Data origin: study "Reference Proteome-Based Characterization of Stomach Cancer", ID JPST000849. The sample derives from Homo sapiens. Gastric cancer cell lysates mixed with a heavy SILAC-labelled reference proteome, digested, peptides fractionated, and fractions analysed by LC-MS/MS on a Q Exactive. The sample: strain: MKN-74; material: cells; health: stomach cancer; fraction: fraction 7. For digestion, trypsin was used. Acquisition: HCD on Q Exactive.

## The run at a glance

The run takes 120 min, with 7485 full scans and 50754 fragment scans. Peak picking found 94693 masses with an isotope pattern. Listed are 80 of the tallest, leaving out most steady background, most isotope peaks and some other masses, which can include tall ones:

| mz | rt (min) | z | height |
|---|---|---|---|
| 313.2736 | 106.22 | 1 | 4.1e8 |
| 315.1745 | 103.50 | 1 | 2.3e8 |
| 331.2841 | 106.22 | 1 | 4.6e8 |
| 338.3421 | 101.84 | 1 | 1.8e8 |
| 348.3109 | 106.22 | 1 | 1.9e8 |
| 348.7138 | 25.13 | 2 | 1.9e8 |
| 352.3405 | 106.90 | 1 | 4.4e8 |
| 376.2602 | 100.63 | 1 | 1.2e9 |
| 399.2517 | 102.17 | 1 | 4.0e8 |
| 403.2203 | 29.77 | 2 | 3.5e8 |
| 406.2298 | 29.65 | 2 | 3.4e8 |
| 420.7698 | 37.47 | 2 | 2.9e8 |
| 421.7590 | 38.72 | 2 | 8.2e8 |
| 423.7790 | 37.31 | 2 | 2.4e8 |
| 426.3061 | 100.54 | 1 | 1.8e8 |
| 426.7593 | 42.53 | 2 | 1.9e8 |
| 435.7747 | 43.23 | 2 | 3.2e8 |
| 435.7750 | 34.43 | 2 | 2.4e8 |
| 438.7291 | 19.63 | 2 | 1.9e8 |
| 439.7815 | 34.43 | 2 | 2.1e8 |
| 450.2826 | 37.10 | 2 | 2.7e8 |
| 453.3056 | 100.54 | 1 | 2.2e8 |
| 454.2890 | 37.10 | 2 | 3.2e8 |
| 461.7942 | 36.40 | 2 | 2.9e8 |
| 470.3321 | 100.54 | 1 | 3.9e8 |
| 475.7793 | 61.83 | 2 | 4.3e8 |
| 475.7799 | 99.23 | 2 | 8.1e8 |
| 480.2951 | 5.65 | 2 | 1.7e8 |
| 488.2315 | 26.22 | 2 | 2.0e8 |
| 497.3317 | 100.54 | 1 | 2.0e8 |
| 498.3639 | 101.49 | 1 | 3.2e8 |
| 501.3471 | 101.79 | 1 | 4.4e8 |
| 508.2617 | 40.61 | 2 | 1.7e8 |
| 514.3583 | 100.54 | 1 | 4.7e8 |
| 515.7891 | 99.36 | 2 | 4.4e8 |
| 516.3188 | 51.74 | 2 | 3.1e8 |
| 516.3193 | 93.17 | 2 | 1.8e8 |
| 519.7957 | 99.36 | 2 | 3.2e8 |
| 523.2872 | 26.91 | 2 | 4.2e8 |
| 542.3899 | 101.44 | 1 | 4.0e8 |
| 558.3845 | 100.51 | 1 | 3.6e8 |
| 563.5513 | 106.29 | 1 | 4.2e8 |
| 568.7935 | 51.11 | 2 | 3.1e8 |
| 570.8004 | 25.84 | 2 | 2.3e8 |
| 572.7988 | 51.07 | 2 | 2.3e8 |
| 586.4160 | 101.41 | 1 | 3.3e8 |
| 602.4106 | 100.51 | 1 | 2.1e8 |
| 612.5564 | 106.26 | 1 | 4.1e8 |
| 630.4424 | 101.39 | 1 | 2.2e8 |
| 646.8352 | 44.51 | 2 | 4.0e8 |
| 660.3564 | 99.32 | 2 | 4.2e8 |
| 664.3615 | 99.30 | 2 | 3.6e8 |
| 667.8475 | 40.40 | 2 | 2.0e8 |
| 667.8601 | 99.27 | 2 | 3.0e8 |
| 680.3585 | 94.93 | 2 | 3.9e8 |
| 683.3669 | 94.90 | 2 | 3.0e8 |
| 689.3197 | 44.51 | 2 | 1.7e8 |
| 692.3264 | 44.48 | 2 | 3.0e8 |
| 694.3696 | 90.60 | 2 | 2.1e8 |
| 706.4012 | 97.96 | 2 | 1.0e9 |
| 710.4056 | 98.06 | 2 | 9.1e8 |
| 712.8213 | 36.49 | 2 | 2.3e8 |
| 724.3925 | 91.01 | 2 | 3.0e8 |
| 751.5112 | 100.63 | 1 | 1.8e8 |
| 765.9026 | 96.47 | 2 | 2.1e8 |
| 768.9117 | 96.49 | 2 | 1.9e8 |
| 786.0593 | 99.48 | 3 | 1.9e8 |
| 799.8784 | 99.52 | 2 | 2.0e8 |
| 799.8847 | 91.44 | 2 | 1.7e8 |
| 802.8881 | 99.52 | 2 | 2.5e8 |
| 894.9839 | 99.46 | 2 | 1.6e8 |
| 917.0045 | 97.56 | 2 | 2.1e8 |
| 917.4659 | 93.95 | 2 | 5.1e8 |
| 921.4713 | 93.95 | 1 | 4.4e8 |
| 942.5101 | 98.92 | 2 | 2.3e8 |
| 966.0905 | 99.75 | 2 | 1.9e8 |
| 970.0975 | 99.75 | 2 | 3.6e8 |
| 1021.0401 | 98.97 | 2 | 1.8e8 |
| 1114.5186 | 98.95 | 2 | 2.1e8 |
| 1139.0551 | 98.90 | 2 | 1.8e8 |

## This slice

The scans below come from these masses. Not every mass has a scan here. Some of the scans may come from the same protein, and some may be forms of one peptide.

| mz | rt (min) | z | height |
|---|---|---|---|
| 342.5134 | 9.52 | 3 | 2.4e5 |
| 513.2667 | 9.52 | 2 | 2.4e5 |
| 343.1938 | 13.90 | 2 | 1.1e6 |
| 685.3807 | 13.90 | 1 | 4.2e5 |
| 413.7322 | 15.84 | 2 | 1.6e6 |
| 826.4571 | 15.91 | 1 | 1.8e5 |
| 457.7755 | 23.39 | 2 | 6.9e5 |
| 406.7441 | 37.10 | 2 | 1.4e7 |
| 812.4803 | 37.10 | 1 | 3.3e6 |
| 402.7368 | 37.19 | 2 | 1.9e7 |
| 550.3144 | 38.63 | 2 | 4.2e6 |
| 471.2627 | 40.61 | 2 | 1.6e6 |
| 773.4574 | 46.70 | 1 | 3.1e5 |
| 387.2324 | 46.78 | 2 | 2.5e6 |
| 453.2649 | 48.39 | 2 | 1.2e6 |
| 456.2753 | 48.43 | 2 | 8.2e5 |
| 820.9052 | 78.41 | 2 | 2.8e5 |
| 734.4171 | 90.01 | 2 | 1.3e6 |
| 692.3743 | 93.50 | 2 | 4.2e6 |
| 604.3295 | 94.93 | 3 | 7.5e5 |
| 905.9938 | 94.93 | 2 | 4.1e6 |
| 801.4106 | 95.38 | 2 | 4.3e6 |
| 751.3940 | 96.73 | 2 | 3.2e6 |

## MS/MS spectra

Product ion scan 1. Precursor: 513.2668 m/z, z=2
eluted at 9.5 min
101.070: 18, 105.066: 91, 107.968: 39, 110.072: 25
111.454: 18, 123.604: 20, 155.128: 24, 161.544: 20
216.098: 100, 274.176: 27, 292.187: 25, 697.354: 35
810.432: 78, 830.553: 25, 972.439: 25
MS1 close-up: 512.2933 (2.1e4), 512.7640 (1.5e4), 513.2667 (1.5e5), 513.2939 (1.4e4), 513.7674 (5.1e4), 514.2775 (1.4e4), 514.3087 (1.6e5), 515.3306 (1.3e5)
Best candidate: SQLNQYHK[Label:13C(6)15N(2)] (secure, 99%)
Assignments: Imm-Q = 101.07; Imm-H = 110.07; y1 = 155.13; b2 = 216.10; y2-18 = 274.18; y2 = 292.19; y5 = 697.35; y6 = 810.43

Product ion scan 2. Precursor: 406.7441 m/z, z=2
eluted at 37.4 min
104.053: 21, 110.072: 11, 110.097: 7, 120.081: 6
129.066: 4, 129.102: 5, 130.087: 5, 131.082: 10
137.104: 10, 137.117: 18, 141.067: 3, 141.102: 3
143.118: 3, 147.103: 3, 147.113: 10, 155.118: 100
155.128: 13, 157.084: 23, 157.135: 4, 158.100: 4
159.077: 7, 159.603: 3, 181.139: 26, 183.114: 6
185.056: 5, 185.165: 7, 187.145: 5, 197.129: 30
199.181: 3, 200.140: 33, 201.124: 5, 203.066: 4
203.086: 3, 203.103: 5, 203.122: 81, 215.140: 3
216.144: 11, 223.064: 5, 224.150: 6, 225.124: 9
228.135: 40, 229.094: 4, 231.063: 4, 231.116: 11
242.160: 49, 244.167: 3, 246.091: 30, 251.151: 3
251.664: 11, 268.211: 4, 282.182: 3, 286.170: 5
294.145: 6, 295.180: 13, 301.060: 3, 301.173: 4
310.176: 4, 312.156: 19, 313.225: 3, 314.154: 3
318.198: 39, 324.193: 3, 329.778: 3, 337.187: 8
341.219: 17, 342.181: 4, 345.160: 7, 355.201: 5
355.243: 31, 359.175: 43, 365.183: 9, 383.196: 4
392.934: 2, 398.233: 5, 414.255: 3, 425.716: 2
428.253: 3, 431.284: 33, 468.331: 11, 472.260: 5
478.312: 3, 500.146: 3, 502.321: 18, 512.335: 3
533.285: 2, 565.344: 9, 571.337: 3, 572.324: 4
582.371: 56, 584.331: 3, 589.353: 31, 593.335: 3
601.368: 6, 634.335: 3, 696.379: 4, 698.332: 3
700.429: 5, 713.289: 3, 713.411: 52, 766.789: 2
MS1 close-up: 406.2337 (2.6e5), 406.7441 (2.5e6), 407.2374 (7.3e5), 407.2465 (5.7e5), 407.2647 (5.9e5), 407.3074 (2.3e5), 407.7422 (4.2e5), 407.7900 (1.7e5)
Best candidate: VMNLISK[Label:13C(6)15N(2)] (secure, 99%)
Assignments: Imm-M = 104.05; y1-18 = 137.12; y1 = 155.13; a2 = 203.12; y2-18 = 224.15; b2 = 231.12; y2 = 242.16; NLI internal = 341.22; b3 = 345.16; y3 = 355.24; MNL internal = 359.18; precursor-17^2 = 398.23; NLIS internal = 428.25; y4 = 468.33; MNLI internal = 472.26; y5-17 = 565.34; y5 = 582.37; y6-17 = 696.38; y6 = 713.41

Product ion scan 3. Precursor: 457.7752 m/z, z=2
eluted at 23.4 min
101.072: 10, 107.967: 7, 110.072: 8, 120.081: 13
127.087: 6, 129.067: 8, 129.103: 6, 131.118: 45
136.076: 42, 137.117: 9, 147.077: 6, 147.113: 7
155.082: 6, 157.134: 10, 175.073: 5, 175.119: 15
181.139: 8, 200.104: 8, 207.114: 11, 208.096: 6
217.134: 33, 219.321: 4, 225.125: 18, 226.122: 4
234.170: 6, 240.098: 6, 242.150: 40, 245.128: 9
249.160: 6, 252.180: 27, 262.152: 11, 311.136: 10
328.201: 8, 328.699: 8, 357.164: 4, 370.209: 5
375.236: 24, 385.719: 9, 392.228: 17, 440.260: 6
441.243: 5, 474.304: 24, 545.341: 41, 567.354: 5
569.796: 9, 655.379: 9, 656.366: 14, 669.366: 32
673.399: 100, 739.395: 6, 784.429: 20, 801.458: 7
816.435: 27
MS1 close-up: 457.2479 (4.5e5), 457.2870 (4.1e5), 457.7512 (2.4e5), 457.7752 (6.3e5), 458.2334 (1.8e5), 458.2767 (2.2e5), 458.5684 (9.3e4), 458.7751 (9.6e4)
Best candidate: LQQAVLSR (secure, 99%)
Assignments: Imm-Q = 101.07; y1 = 175.12; QA internal = 200.10; b2-17 = 225.13; b2 = 242.15; y2-17 = 245.13; y2 = 262.15; y6-18^2 = 328.20; b3 = 370.21; y3 = 375.24; y7-18^2 = 392.23; b4 = 441.24; y4 = 474.30; y5 = 545.34; y6 = 673.40; y7-17 = 784.43; y7 = 801.46

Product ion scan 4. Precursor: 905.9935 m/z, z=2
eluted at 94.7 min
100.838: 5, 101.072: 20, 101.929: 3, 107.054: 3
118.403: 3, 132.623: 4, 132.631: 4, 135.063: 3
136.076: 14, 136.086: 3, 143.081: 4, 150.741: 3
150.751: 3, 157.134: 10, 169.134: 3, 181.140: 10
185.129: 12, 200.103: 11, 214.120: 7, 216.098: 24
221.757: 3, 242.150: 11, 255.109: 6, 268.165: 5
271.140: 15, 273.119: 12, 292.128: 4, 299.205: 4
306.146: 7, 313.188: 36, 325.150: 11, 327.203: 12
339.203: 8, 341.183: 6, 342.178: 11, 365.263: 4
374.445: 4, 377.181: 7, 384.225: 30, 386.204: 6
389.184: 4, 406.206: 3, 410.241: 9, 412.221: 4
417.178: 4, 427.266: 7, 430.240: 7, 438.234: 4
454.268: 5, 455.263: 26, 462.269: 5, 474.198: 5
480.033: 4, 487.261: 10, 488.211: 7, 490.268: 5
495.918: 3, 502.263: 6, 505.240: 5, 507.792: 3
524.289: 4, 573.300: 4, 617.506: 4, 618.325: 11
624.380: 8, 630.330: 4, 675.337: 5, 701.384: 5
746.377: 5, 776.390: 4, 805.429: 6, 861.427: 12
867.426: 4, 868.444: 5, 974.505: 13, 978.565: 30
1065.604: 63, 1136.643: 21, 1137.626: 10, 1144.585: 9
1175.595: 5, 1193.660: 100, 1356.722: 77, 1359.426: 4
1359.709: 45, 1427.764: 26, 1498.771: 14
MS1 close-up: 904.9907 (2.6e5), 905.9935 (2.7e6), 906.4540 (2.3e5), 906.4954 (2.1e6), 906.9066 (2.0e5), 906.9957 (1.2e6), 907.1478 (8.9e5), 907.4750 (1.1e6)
Best candidate: ALQAAYGASAPSVTSAALR[Label:13C(6)] (secure, 99%)
Assignments: Imm-Q = 101.07; Imm-Y = 136.08; AA internal = 143.08; a2 = 157.13; y1 = 181.14; b2 = 185.13; QA internal = 200.10; GAS internal = 216.10; LQ internal = 242.15; QAA internal = 271.14; AYG internal = 292.13; AAY internal = 306.15; b3 = 313.19; y3 = 365.26; b4 = 384.23; a5 = 427.27; b5-17 = 438.23; y9^2 = 454.27; b5 = 455.26; b6 = 618.33; y6 = 624.38; b7 = 675.34; b8 = 746.38; y17-17^2 = 805.43; y10 = 978.57; y11 = 1065.60; y12 = 1136.64; y13 = 1193.66; y14 = 1356.72; y15 = 1427.76

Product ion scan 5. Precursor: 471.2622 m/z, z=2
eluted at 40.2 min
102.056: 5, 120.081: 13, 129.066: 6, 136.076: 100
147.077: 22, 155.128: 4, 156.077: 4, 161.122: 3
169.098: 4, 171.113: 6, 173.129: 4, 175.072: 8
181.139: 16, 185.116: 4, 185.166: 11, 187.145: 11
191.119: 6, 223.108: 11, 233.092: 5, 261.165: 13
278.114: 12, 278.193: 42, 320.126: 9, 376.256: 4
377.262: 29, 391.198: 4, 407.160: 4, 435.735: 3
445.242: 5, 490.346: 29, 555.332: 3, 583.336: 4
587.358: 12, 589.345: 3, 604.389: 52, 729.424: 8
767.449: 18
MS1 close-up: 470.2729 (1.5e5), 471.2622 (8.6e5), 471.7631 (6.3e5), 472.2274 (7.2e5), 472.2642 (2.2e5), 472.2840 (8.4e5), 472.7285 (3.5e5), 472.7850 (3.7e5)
Best candidate: SSYNLVPR[Label:13C(6)] (secure, 99%)
Assignments: Imm-Y = 136.08; a2 = 147.08; b2 = 175.07; y1 = 181.14; y2-17 = 261.17; YN internal = 278.11; y2 = 278.19; b3-18 = 320.13; y3 = 377.26; YNL internal = 391.20; y4 = 490.35; y5-17 = 587.36; y5 = 604.39; y6 = 767.45

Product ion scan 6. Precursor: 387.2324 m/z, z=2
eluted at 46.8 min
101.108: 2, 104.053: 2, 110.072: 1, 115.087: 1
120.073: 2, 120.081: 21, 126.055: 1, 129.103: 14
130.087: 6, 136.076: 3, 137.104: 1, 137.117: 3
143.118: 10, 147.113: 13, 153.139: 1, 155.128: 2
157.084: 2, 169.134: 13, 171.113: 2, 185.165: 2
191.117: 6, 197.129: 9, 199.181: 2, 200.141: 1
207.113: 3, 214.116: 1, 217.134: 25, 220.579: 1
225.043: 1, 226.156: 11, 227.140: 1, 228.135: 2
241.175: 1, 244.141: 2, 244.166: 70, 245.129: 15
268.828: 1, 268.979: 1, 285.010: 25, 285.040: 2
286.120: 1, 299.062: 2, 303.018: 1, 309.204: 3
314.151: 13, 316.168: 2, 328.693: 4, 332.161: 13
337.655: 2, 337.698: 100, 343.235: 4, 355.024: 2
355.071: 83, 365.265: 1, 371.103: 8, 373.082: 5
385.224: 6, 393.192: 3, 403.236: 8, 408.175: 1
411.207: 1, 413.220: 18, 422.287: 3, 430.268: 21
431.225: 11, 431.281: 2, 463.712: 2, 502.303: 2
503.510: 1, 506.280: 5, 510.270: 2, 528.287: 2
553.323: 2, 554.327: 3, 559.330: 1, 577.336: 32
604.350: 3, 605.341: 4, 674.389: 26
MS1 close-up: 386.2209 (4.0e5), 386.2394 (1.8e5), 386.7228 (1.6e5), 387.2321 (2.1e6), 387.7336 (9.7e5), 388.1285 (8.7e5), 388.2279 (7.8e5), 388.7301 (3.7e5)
Best candidate: VPFSVPK (secure, 99%)
Assignments: Imm-K = 101.11; Imm-F = 120.08; y1-18 = 129.10; y1-17 = 130.09; y1 = 147.11; a2 = 169.13; b2 = 197.13; PF-28 internal = 217.13; y2-18 = 226.16; y2-17 = 227.14; y2 = 244.17; PF internal = 245.13; PFS-18 internal = 314.15; y6-18^2 = 328.69; PFS internal = 332.16; y6^2 = 337.70; y3 = 343.24; a4 = 403.24; b4-18 = 413.22; y4 = 430.27; b4 = 431.23; PFSVP internal = 528.29; y5-18 = 559.33; y5 = 577.34; y6 = 674.39

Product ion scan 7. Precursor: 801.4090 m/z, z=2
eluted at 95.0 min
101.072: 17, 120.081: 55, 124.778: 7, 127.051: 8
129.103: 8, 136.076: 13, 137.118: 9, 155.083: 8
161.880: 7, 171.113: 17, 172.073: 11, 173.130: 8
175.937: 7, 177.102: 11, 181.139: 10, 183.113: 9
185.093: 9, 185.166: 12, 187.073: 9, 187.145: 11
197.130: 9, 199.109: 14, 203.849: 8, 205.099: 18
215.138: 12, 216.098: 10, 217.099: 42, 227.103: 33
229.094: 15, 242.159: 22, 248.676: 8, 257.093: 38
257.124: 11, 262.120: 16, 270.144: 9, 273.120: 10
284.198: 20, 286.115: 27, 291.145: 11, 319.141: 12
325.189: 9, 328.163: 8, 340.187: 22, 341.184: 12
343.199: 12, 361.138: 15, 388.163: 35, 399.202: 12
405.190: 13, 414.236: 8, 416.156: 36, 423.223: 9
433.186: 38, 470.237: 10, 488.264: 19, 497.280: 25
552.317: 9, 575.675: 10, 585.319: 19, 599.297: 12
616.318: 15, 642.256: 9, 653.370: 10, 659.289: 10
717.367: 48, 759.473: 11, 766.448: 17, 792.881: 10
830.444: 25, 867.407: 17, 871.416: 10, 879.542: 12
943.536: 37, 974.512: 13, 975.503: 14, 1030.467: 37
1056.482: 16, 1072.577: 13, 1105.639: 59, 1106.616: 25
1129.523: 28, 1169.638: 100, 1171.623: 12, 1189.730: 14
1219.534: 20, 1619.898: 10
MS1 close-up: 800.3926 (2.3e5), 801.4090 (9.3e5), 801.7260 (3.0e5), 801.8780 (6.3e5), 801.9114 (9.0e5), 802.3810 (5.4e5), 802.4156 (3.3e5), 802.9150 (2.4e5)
Best candidate: FGGGNPELLTQM[Oxidation]VSK[Label:13C(6)15N(2)] (secure, 99%)
Assignments: Imm-Q = 101.07; Imm-F = 120.08; y1-18 = 137.12; GGG internal = 172.07; a2 = 177.10; b2 = 205.10; GGN internal = 229.09; y2 = 242.16; b3 = 262.12; GGGN internal = 286.12; a4 = 291.15; b4 = 319.14; LTQ-18 internal = 325.19; PEL internal = 340.19; LTQ internal = 343.20; a5 = 405.19; b5-17 = 416.16; b5 = 433.19; y4 = 488.26; y10^2 = 585.32; y5-17 = 599.30; y5 = 616.32; b7-17 = 642.26; y6-64 = 653.37; b7 = 659.29; y6 = 717.37; precursor-17^2 = 792.88; y7 = 830.44; y8-64 = 879.54; y8 = 943.54; y9 = 1072.58; y10-64 = 1105.64; y10 = 1169.64

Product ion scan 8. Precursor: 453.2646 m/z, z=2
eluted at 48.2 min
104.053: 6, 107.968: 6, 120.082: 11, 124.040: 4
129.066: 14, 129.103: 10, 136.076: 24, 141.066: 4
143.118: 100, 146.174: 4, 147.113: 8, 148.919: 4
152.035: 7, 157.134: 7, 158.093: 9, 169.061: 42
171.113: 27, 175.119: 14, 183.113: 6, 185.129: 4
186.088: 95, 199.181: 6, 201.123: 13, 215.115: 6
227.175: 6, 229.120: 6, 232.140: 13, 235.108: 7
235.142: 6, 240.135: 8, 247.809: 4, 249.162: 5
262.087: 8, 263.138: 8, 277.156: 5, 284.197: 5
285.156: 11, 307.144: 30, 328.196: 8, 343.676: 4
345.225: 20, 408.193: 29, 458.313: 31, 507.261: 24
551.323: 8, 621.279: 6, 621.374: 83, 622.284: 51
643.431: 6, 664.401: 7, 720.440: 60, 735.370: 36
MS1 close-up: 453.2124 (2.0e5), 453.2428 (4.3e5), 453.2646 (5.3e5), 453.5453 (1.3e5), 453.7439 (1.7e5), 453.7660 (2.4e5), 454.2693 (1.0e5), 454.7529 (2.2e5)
Best candidate: GQVYILGR (secure, 99%)
Assignments: Imm-Y = 136.08; LG-28 internal = 143.12; a2 = 158.09; b2-17 = 169.06; LG internal = 171.11; y1 = 175.12; b2 = 186.09; IL-28 internal = 199.18; y2-17 = 215.12; IL internal = 227.18; y2 = 232.14; YI-28 internal = 249.16; VY internal = 263.14; YI internal = 277.16; ILG internal = 284.20; b3 = 285.16; y3-17 = 328.20; y3 = 345.23; y4 = 458.31; y5 = 621.37; y6 = 720.44

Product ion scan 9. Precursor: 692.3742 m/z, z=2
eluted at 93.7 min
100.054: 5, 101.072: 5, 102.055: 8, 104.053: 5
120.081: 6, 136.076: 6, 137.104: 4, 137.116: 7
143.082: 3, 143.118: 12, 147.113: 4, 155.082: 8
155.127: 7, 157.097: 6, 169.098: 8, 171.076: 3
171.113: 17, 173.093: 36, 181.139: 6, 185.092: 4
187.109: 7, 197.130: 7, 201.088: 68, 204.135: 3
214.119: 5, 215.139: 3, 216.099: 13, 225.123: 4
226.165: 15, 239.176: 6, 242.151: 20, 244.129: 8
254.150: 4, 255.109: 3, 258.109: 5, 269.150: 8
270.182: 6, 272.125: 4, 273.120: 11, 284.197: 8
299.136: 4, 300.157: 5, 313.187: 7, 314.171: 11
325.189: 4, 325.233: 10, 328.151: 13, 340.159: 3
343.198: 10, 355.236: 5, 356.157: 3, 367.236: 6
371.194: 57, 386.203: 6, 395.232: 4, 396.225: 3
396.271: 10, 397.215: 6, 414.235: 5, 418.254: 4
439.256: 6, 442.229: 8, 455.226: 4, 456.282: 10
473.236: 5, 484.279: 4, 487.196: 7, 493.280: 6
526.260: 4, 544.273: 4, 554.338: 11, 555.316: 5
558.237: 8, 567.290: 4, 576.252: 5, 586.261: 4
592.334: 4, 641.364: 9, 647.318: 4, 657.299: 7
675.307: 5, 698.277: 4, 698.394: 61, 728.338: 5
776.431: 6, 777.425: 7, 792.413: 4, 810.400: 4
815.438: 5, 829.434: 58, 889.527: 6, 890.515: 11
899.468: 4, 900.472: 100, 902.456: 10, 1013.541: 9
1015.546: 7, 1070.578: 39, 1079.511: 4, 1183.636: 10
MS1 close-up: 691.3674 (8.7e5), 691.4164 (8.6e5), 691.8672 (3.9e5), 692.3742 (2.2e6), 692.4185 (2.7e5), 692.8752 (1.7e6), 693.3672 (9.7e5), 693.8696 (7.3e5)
Best candidate: AEIGIAMGSGTAVAK[Label:13C(6)15N(2)] (secure, 99%)
Assignments: Imm-E = 102.06; Imm-M = 104.05; y1-18 = 137.12; IG-28 internal = 143.12; y1 = 155.13; IG internal = 171.11; a2 = 173.09; b2 = 201.09; y2 = 226.17; GIA internal = 242.15; IGI internal = 284.20; EIG internal = 300.16; b3 = 314.17; y3 = 325.23; a4 = 343.20; IGIA internal = 355.24; b4 = 371.19; y4 = 396.27; y10-17^2 = 442.23; a5 = 456.28; b5 = 484.28; y6 = 554.34; b6 = 555.32; y13^2 = 592.33; y8 = 698.39; y9 = 829.43; y10 = 900.47; y12 = 1070.58

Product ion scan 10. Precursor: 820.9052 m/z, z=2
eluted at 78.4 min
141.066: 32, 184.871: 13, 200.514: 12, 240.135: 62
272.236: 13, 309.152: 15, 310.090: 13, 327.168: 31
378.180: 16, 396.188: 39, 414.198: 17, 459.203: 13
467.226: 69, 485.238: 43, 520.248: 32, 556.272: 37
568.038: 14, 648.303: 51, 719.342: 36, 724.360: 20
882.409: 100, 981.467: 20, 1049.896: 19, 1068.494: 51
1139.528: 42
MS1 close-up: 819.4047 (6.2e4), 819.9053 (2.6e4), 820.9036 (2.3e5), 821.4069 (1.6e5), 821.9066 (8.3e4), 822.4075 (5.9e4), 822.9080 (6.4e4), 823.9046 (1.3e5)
Best candidate: GQTGTKSVFSQSGNSR (probable, 90%)
Assignments: y5 = 520.25; b6-17 = 556.27; y6 = 648.30; y14-18^2 = 719.34; y8 = 882.41; y9 = 981.47; y10 = 1068.49

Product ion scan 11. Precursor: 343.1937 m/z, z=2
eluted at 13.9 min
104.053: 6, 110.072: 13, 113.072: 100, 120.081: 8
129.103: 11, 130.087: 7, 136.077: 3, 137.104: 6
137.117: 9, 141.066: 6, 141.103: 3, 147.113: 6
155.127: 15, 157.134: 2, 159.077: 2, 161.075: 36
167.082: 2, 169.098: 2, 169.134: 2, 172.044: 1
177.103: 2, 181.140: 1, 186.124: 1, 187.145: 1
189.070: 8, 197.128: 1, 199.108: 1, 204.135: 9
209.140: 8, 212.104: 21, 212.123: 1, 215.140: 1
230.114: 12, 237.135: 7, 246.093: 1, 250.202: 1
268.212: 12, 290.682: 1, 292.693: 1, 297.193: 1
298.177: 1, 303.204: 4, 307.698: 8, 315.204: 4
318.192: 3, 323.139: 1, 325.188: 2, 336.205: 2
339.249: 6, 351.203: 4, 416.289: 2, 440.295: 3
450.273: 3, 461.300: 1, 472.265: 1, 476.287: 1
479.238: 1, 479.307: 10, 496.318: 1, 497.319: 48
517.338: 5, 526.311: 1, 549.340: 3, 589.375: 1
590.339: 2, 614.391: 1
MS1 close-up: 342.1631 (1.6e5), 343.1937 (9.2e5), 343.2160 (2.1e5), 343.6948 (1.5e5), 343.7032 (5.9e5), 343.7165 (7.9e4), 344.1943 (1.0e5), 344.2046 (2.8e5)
Best candidate: GMGTALK[Label:13C(6)15N(2)] (secure, 99%)
Assignments: Imm-M = 104.05; y1-18 = 137.12; y1 = 155.13; a2 = 161.08; b2 = 189.07; GTA-18 internal = 212.10; GTA internal = 230.11; b3 = 246.09; y2-18 = 250.20; y2 = 268.21; y3 = 339.25; y4 = 440.30; y5-18 = 479.31; y5 = 497.32

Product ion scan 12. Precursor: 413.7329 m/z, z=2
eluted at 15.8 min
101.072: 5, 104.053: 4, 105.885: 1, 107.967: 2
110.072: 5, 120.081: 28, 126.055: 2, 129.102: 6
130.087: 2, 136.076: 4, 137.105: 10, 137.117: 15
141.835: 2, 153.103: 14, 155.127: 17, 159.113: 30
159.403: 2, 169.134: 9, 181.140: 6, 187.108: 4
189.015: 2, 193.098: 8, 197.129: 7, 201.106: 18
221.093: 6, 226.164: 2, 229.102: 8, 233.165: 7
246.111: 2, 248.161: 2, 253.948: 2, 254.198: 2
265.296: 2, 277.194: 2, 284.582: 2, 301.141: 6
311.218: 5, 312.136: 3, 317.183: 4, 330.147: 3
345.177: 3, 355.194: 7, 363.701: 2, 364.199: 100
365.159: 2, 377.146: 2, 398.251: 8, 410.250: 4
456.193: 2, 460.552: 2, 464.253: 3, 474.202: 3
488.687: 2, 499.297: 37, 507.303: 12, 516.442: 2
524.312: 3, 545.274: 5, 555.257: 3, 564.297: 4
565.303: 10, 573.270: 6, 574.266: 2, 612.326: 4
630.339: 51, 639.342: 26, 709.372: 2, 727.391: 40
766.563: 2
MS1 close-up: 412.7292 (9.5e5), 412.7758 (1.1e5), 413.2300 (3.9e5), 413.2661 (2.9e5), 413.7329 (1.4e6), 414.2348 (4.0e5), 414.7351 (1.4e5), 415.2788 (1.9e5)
Best candidate: VPMTSGVK[Label:13C(6)15N(2)] (secure, 99%)
Assignments: Imm-M = 104.05; y1-18 = 137.12; y1 = 155.13; a2 = 169.13; b2 = 197.13; PM-28 internal = 201.11; PM internal = 229.10; TSG internal = 246.11; y2 = 254.20; y3 = 311.22; PMT-18 internal = 312.14; PMT internal = 330.15; TSGV internal = 345.18; y7-18^2 = 355.19; y7^2 = 364.20; y4 = 398.25; PMTSG internal = 474.20; y5 = 499.30; a6 = 545.27; b6-18 = 555.26; b6 = 573.27; y6-18 = 612.33; y6 = 630.34; y7 = 727.39

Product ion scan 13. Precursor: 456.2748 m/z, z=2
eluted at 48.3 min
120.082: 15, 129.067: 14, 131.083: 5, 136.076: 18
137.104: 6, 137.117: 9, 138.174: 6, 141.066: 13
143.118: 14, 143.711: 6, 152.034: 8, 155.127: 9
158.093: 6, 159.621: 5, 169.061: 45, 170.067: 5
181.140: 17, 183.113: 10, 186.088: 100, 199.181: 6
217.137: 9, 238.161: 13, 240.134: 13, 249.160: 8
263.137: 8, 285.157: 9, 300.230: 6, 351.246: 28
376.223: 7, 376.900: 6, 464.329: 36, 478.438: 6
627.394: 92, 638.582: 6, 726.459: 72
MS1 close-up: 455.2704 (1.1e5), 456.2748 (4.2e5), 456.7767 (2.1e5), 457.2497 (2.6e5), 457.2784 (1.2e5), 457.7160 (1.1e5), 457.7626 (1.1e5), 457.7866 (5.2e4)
Compared with scan 8, the neutral mass is about 6.02 Da heavier. The peaks in common include that scan's b2 and b3. Moved by the same mass: that scan's y1 to 181.14, y2 to 238.16, y3 to 351.25, y4 to 464.33, y5 to 627.39.
Best candidate: GQVYILGR[Label:13C(6)] (secure, 99%)
Assignments: Imm-Y = 136.08; a2 = 158.09; b2-17 = 169.06; b2-17 iso1 = 170.07; y1 = 181.14; b2 = 186.09; y2 = 238.16; VY internal = 263.14; b3 = 285.16; y3 = 351.25; VYI internal = 376.22; y4 = 464.33; y5 = 627.39; y6 = 726.46

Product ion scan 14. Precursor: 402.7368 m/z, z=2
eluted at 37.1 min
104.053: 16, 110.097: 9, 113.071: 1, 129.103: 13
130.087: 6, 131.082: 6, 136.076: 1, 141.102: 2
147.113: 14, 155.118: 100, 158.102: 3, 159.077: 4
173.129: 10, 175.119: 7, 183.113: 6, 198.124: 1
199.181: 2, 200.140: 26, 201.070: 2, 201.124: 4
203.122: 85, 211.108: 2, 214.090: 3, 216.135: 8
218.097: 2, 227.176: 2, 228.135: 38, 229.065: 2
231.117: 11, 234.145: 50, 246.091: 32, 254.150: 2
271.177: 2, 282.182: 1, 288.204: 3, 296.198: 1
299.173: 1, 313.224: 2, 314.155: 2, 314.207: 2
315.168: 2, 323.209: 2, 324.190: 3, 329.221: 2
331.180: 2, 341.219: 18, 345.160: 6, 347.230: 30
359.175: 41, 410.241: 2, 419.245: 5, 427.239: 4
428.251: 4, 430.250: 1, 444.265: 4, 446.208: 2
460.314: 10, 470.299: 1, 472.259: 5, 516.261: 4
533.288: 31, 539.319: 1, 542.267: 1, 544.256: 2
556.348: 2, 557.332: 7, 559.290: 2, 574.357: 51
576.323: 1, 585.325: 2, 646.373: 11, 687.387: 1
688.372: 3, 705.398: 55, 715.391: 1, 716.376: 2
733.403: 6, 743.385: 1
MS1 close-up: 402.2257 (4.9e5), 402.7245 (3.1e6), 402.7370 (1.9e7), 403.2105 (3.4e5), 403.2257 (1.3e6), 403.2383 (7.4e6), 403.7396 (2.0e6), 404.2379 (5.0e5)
Against scan 2, the neutral mass is about 8.01 Da lighter. The peaks in common include that scan's b2 and b3. Shifted by that mass: that scan's y1 to 147.11, y2 to 234.15, y3 to 347.23, y4 to 460.31, y5 to 574.36.
Best candidate: VMNLISK (secure, 99%)
Assignments: Imm-M = 104.05; y1-18 = 129.10; y1-17 = 130.09; y1 = 147.11; IS-28 internal = 173.13; IS-18 internal = 183.11; LI-28 internal = 199.18; NL-28 internal = 200.14; IS internal = 201.12; a2 = 203.12; y2-18 = 216.14; MN-28 internal = 218.10; LI internal = 227.18; NL internal = 228.14; b2 = 231.12; y2 = 234.15; MN internal = 246.09; LIS-18 internal = 296.20; LIS internal = 314.21; y3-18 = 329.22; NLI internal = 341.22; b3 = 345.16; y3 = 347.23; MNL internal = 359.18; NLIS internal = 428.25; y4 = 460.31; MNLI internal = 472.26; y5-18 = 556.35; y5-17 = 557.33; y5 = 574.36; y6-18 = 687.39; y6-17 = 688.37; y6 = 705.40
Probable second peptide in the scan: ASINMLR/2 at m/z 402.72, with b2 = 159.08; y1 = 175.12; y2 = 288.20; y3 = 419.25; y4 = 533.29; y5 = 646.37; y6 = 733.40

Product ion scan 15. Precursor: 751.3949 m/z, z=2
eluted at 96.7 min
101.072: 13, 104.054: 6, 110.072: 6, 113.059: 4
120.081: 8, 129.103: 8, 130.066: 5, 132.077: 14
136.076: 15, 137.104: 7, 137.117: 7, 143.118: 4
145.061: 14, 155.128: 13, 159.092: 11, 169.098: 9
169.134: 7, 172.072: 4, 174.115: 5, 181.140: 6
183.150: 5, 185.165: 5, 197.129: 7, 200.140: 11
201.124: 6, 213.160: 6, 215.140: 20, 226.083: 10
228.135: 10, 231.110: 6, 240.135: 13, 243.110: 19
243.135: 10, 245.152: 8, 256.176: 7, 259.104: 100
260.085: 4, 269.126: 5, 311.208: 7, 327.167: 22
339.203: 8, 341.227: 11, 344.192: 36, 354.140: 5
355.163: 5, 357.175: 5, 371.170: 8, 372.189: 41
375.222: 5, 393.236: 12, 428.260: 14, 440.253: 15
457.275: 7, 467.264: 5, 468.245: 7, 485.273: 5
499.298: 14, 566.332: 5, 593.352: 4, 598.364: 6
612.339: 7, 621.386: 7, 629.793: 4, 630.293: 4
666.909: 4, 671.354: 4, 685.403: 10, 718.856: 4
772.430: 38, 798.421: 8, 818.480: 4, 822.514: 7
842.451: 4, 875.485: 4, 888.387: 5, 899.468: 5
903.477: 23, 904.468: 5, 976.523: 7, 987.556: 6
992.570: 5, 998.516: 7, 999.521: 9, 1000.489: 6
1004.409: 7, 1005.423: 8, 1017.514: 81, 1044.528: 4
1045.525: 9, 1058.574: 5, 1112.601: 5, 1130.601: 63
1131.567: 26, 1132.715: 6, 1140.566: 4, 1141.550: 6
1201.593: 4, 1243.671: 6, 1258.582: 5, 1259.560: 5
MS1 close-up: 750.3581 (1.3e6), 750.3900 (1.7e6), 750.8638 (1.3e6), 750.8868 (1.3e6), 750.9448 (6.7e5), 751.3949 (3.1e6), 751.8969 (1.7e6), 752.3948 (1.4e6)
Best candidate: SGNIINMSSVASSVK[Label:13C(6)15N(2)] (secure, 99%)
Assignments: Imm-M = 104.05; y1-18 = 137.12; b2 = 145.06; y1 = 155.13; GN internal = 172.07; NI-28 internal = 200.14; NI internal = 228.14; a3 = 231.11; b3 = 259.10; y3 = 341.23; a4 = 344.19; b4-17 = 355.16; b4 = 372.19; y4 = 428.26; a5 = 457.28; b5-18 = 467.26; b5-17 = 468.25; b5 = 485.27; y5 = 499.30; y6 = 598.36; y7 = 685.40; y8 = 772.43; y9 = 903.48; y10-17 = 1000.49; y10 = 1017.51; y11 = 1130.60

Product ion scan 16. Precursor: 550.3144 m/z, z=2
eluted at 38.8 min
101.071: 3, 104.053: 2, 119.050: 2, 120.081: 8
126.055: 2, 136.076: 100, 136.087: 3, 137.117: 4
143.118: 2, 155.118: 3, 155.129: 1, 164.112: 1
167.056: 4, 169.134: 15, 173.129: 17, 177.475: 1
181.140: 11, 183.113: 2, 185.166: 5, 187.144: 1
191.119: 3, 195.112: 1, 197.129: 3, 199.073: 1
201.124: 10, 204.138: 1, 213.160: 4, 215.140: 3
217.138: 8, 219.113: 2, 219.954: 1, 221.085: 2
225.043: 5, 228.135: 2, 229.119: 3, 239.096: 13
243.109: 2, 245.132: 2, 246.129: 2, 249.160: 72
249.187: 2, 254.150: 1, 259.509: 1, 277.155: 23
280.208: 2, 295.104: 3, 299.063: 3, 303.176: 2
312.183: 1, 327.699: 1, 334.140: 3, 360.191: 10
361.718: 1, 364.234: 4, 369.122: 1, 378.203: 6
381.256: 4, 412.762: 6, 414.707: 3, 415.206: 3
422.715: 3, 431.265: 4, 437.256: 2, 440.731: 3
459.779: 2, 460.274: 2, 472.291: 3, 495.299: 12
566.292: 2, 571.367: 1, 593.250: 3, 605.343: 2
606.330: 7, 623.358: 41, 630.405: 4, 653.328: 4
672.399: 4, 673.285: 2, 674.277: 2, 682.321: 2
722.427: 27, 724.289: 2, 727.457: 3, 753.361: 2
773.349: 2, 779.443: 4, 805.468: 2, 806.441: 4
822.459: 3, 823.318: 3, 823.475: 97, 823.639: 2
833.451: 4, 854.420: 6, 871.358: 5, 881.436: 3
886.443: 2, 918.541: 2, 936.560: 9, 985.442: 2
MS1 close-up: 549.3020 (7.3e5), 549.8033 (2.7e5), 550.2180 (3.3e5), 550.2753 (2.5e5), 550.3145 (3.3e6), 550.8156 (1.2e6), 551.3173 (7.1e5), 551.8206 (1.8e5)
Best candidate: YLTVQNTVR[Label:13C(6)] (secure, 99%)
Assignments: Imm-Q = 101.07; Imm-Y = 136.08; y1-17 = 164.11; TV-28 internal = 173.13; y1 = 181.14; TV-18 internal = 183.11; LT-28 internal = 187.14; LT-18 internal = 197.13; TV internal = 201.12; LT internal = 215.14; VQ internal = 228.14; QN internal = 243.11; a2 = 249.16; b2 = 277.16; y2 = 280.21; y5-18^2 = 303.18; y5^2 = 312.18; b3-18 = 360.19; y6^2 = 361.72; y3-17 = 364.23; b3 = 378.20; y3 = 381.26; y8-18^2 = 459.78; y8-17^2 = 460.27; y4 = 495.30; y5-18 = 605.34; y5-17 = 606.33; y5 = 623.36; y6 = 722.43; y7-18 = 805.47; y7-17 = 806.44; y7 = 823.48; y8-18 = 918.54; y8 = 936.56

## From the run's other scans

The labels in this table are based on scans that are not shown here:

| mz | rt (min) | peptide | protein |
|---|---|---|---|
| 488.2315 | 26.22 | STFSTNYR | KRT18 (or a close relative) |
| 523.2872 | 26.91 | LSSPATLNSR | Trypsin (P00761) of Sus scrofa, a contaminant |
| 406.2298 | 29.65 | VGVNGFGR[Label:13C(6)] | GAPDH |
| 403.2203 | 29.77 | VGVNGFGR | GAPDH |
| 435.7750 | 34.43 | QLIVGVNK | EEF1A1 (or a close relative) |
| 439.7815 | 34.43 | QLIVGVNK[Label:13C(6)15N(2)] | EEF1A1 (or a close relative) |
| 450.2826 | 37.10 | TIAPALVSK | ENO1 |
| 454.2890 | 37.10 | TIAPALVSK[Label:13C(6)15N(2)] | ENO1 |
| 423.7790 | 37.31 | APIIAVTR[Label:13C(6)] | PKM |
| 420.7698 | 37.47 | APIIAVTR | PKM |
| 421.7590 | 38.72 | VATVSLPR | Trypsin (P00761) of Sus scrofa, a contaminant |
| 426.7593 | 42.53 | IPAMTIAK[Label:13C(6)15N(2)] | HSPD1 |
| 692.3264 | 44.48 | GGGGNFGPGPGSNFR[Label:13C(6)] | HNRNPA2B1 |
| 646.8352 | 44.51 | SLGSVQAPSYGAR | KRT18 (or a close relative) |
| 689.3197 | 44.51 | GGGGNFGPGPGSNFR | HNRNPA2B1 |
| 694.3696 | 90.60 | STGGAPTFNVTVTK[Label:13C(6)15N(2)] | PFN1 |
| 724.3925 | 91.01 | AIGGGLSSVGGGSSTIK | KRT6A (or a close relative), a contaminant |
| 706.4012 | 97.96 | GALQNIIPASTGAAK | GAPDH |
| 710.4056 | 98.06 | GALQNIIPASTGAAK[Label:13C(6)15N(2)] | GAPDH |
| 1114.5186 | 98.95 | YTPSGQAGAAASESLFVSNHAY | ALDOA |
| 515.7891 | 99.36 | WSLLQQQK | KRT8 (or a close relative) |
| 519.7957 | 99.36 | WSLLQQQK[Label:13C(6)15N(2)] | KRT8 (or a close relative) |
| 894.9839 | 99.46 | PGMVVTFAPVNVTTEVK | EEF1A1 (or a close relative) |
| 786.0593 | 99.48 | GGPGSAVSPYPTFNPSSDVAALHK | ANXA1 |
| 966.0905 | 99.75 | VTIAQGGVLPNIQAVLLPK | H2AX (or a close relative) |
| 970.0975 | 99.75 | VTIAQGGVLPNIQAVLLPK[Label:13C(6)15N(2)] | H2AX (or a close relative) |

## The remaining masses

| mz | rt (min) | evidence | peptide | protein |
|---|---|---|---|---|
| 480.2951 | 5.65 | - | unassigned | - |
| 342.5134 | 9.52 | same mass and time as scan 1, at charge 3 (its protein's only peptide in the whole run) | SQLNQYHK[Label:13C(6)15N(2)] | POF1B (rests on one peptide) |
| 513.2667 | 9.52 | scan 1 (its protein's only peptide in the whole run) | SQLNQYHK[Label:13C(6)15N(2)] | POF1B (rests on one peptide) |
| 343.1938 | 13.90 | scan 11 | GMGTALK[Label:13C(6)15N(2)] | PHB2 |
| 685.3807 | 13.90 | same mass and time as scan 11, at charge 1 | GMGTALK[Label:13C(6)15N(2)] | PHB2 |
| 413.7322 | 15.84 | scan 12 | VPMTSGVK[Label:13C(6)15N(2)] | ATP2A2 |
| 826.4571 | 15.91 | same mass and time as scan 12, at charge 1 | VPMTSGVK[Label:13C(6)15N(2)] | ATP2A2 |
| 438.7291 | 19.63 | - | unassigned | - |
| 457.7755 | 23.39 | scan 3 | LQQAVLSR | ABRAXAS2 |
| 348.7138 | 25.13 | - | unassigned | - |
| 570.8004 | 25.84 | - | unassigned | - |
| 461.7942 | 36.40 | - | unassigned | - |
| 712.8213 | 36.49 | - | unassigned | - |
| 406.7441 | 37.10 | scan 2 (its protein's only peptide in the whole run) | VMNLISK[Label:13C(6)15N(2)] | ST13P5 (or a close relative) (rests on one peptide) |
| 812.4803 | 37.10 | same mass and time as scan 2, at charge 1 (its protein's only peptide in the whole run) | VMNLISK[Label:13C(6)15N(2)] | ST13P5 (or a close relative) (rests on one peptide) |
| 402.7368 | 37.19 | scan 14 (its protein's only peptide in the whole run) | VMNLISK | ST13P5 (or a close relative) (rests on one peptide) |
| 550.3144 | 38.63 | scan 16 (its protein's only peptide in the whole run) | YLTVQNTVR[Label:13C(6)] | ACOT9 (rests on one peptide) |
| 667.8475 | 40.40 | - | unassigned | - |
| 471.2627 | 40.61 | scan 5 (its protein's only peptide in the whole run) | SSYNLVPR[Label:13C(6)] | GNPAT (rests on one peptide) |
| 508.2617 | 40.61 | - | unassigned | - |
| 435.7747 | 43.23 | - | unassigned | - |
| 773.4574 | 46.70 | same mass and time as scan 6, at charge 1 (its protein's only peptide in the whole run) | VPFSVPK | IFI35 (rests on one peptide) |
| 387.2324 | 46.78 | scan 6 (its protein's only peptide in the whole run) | VPFSVPK | IFI35 (rests on one peptide) |
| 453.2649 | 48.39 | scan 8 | GQVYILGR | ASS1 |
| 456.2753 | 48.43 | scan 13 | GQVYILGR[Label:13C(6)] | ASS1 |
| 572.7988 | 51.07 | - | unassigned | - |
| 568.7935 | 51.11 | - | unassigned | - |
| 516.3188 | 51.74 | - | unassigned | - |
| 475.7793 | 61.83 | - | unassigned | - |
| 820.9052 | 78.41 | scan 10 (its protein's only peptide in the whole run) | GQTGTKSVFSQSGNSR | CDC27 (rests on one peptide) |
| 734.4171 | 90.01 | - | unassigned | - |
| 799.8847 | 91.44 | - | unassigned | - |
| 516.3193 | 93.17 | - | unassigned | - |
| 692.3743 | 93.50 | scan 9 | AEIGIAMGSGTAVAK[Label:13C(6)15N(2)] | ATP2A2 (or a close relative) |
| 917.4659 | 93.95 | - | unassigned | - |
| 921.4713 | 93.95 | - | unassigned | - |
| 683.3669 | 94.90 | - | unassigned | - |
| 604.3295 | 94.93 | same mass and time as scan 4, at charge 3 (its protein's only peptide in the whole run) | ALQAAYGASAPSVTSAALR[Label:13C(6)] | AKR7A2 (rests on one peptide) |
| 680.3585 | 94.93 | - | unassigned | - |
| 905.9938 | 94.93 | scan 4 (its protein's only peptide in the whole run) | ALQAAYGASAPSVTSAALR[Label:13C(6)] | AKR7A2 (rests on one peptide) |
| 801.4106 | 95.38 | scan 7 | FGGGNPELLTQM[Oxidation]VSK[Label:13C(6)15N(2)] | HADHA |
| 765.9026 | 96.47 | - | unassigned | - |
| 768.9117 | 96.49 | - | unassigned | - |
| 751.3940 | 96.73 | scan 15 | SGNIINMSSVASSVK[Label:13C(6)15N(2)] | BDH2 |
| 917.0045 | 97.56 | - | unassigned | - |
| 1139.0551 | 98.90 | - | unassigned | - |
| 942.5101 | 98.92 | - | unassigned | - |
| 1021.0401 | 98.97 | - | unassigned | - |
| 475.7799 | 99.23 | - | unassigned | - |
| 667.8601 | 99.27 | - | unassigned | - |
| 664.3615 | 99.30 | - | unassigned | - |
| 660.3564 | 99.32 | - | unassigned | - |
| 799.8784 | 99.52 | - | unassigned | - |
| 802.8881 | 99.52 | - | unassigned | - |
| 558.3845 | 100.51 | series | likely an ethoxylated polymer, in a series 44.026 Da apart in neutral mass | - |
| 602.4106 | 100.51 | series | likely an ethoxylated polymer, in a series 44.026 Da apart in neutral mass | - |
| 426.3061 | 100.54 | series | likely an ethoxylated polymer, in a series 44.026 Da apart in neutral mass | - |
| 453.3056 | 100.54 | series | likely an ethoxylated polymer, in a series 44.026 Da apart in neutral mass | - |
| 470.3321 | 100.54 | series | likely an ethoxylated polymer, in a series 44.026 Da apart in neutral mass | - |
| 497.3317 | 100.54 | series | likely an ethoxylated polymer, in a series 44.026 Da apart in neutral mass | - |
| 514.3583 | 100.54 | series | likely an ethoxylated polymer, in a series 44.026 Da apart in neutral mass | - |
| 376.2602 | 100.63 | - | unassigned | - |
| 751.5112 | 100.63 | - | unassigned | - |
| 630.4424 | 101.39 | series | likely an ethoxylated polymer, in a series 44.026 Da apart in neutral mass | - |
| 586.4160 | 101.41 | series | likely an ethoxylated polymer, in a series 44.026 Da apart in neutral mass | - |
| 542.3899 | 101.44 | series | likely an ethoxylated polymer, in a series 44.026 Da apart in neutral mass | - |
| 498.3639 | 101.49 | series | likely an ethoxylated polymer, in a series 44.026 Da apart in neutral mass | - |
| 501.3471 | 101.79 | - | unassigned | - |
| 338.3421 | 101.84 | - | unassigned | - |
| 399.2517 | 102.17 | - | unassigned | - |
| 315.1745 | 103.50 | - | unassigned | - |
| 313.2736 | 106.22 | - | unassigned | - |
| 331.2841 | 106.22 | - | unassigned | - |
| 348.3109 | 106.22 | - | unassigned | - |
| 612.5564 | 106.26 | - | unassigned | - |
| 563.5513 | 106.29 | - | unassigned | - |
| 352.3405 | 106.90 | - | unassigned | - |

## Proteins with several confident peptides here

- Scans 9 and 12: 2 peptides of Sarcoplasmic/endoplasmic reticulum calcium ATPase 2 (ATP2A2, P16615). These scans cover residues 534-541 and 713-727 of its 1042 residues. 1 of the peptides could also come from a close relative.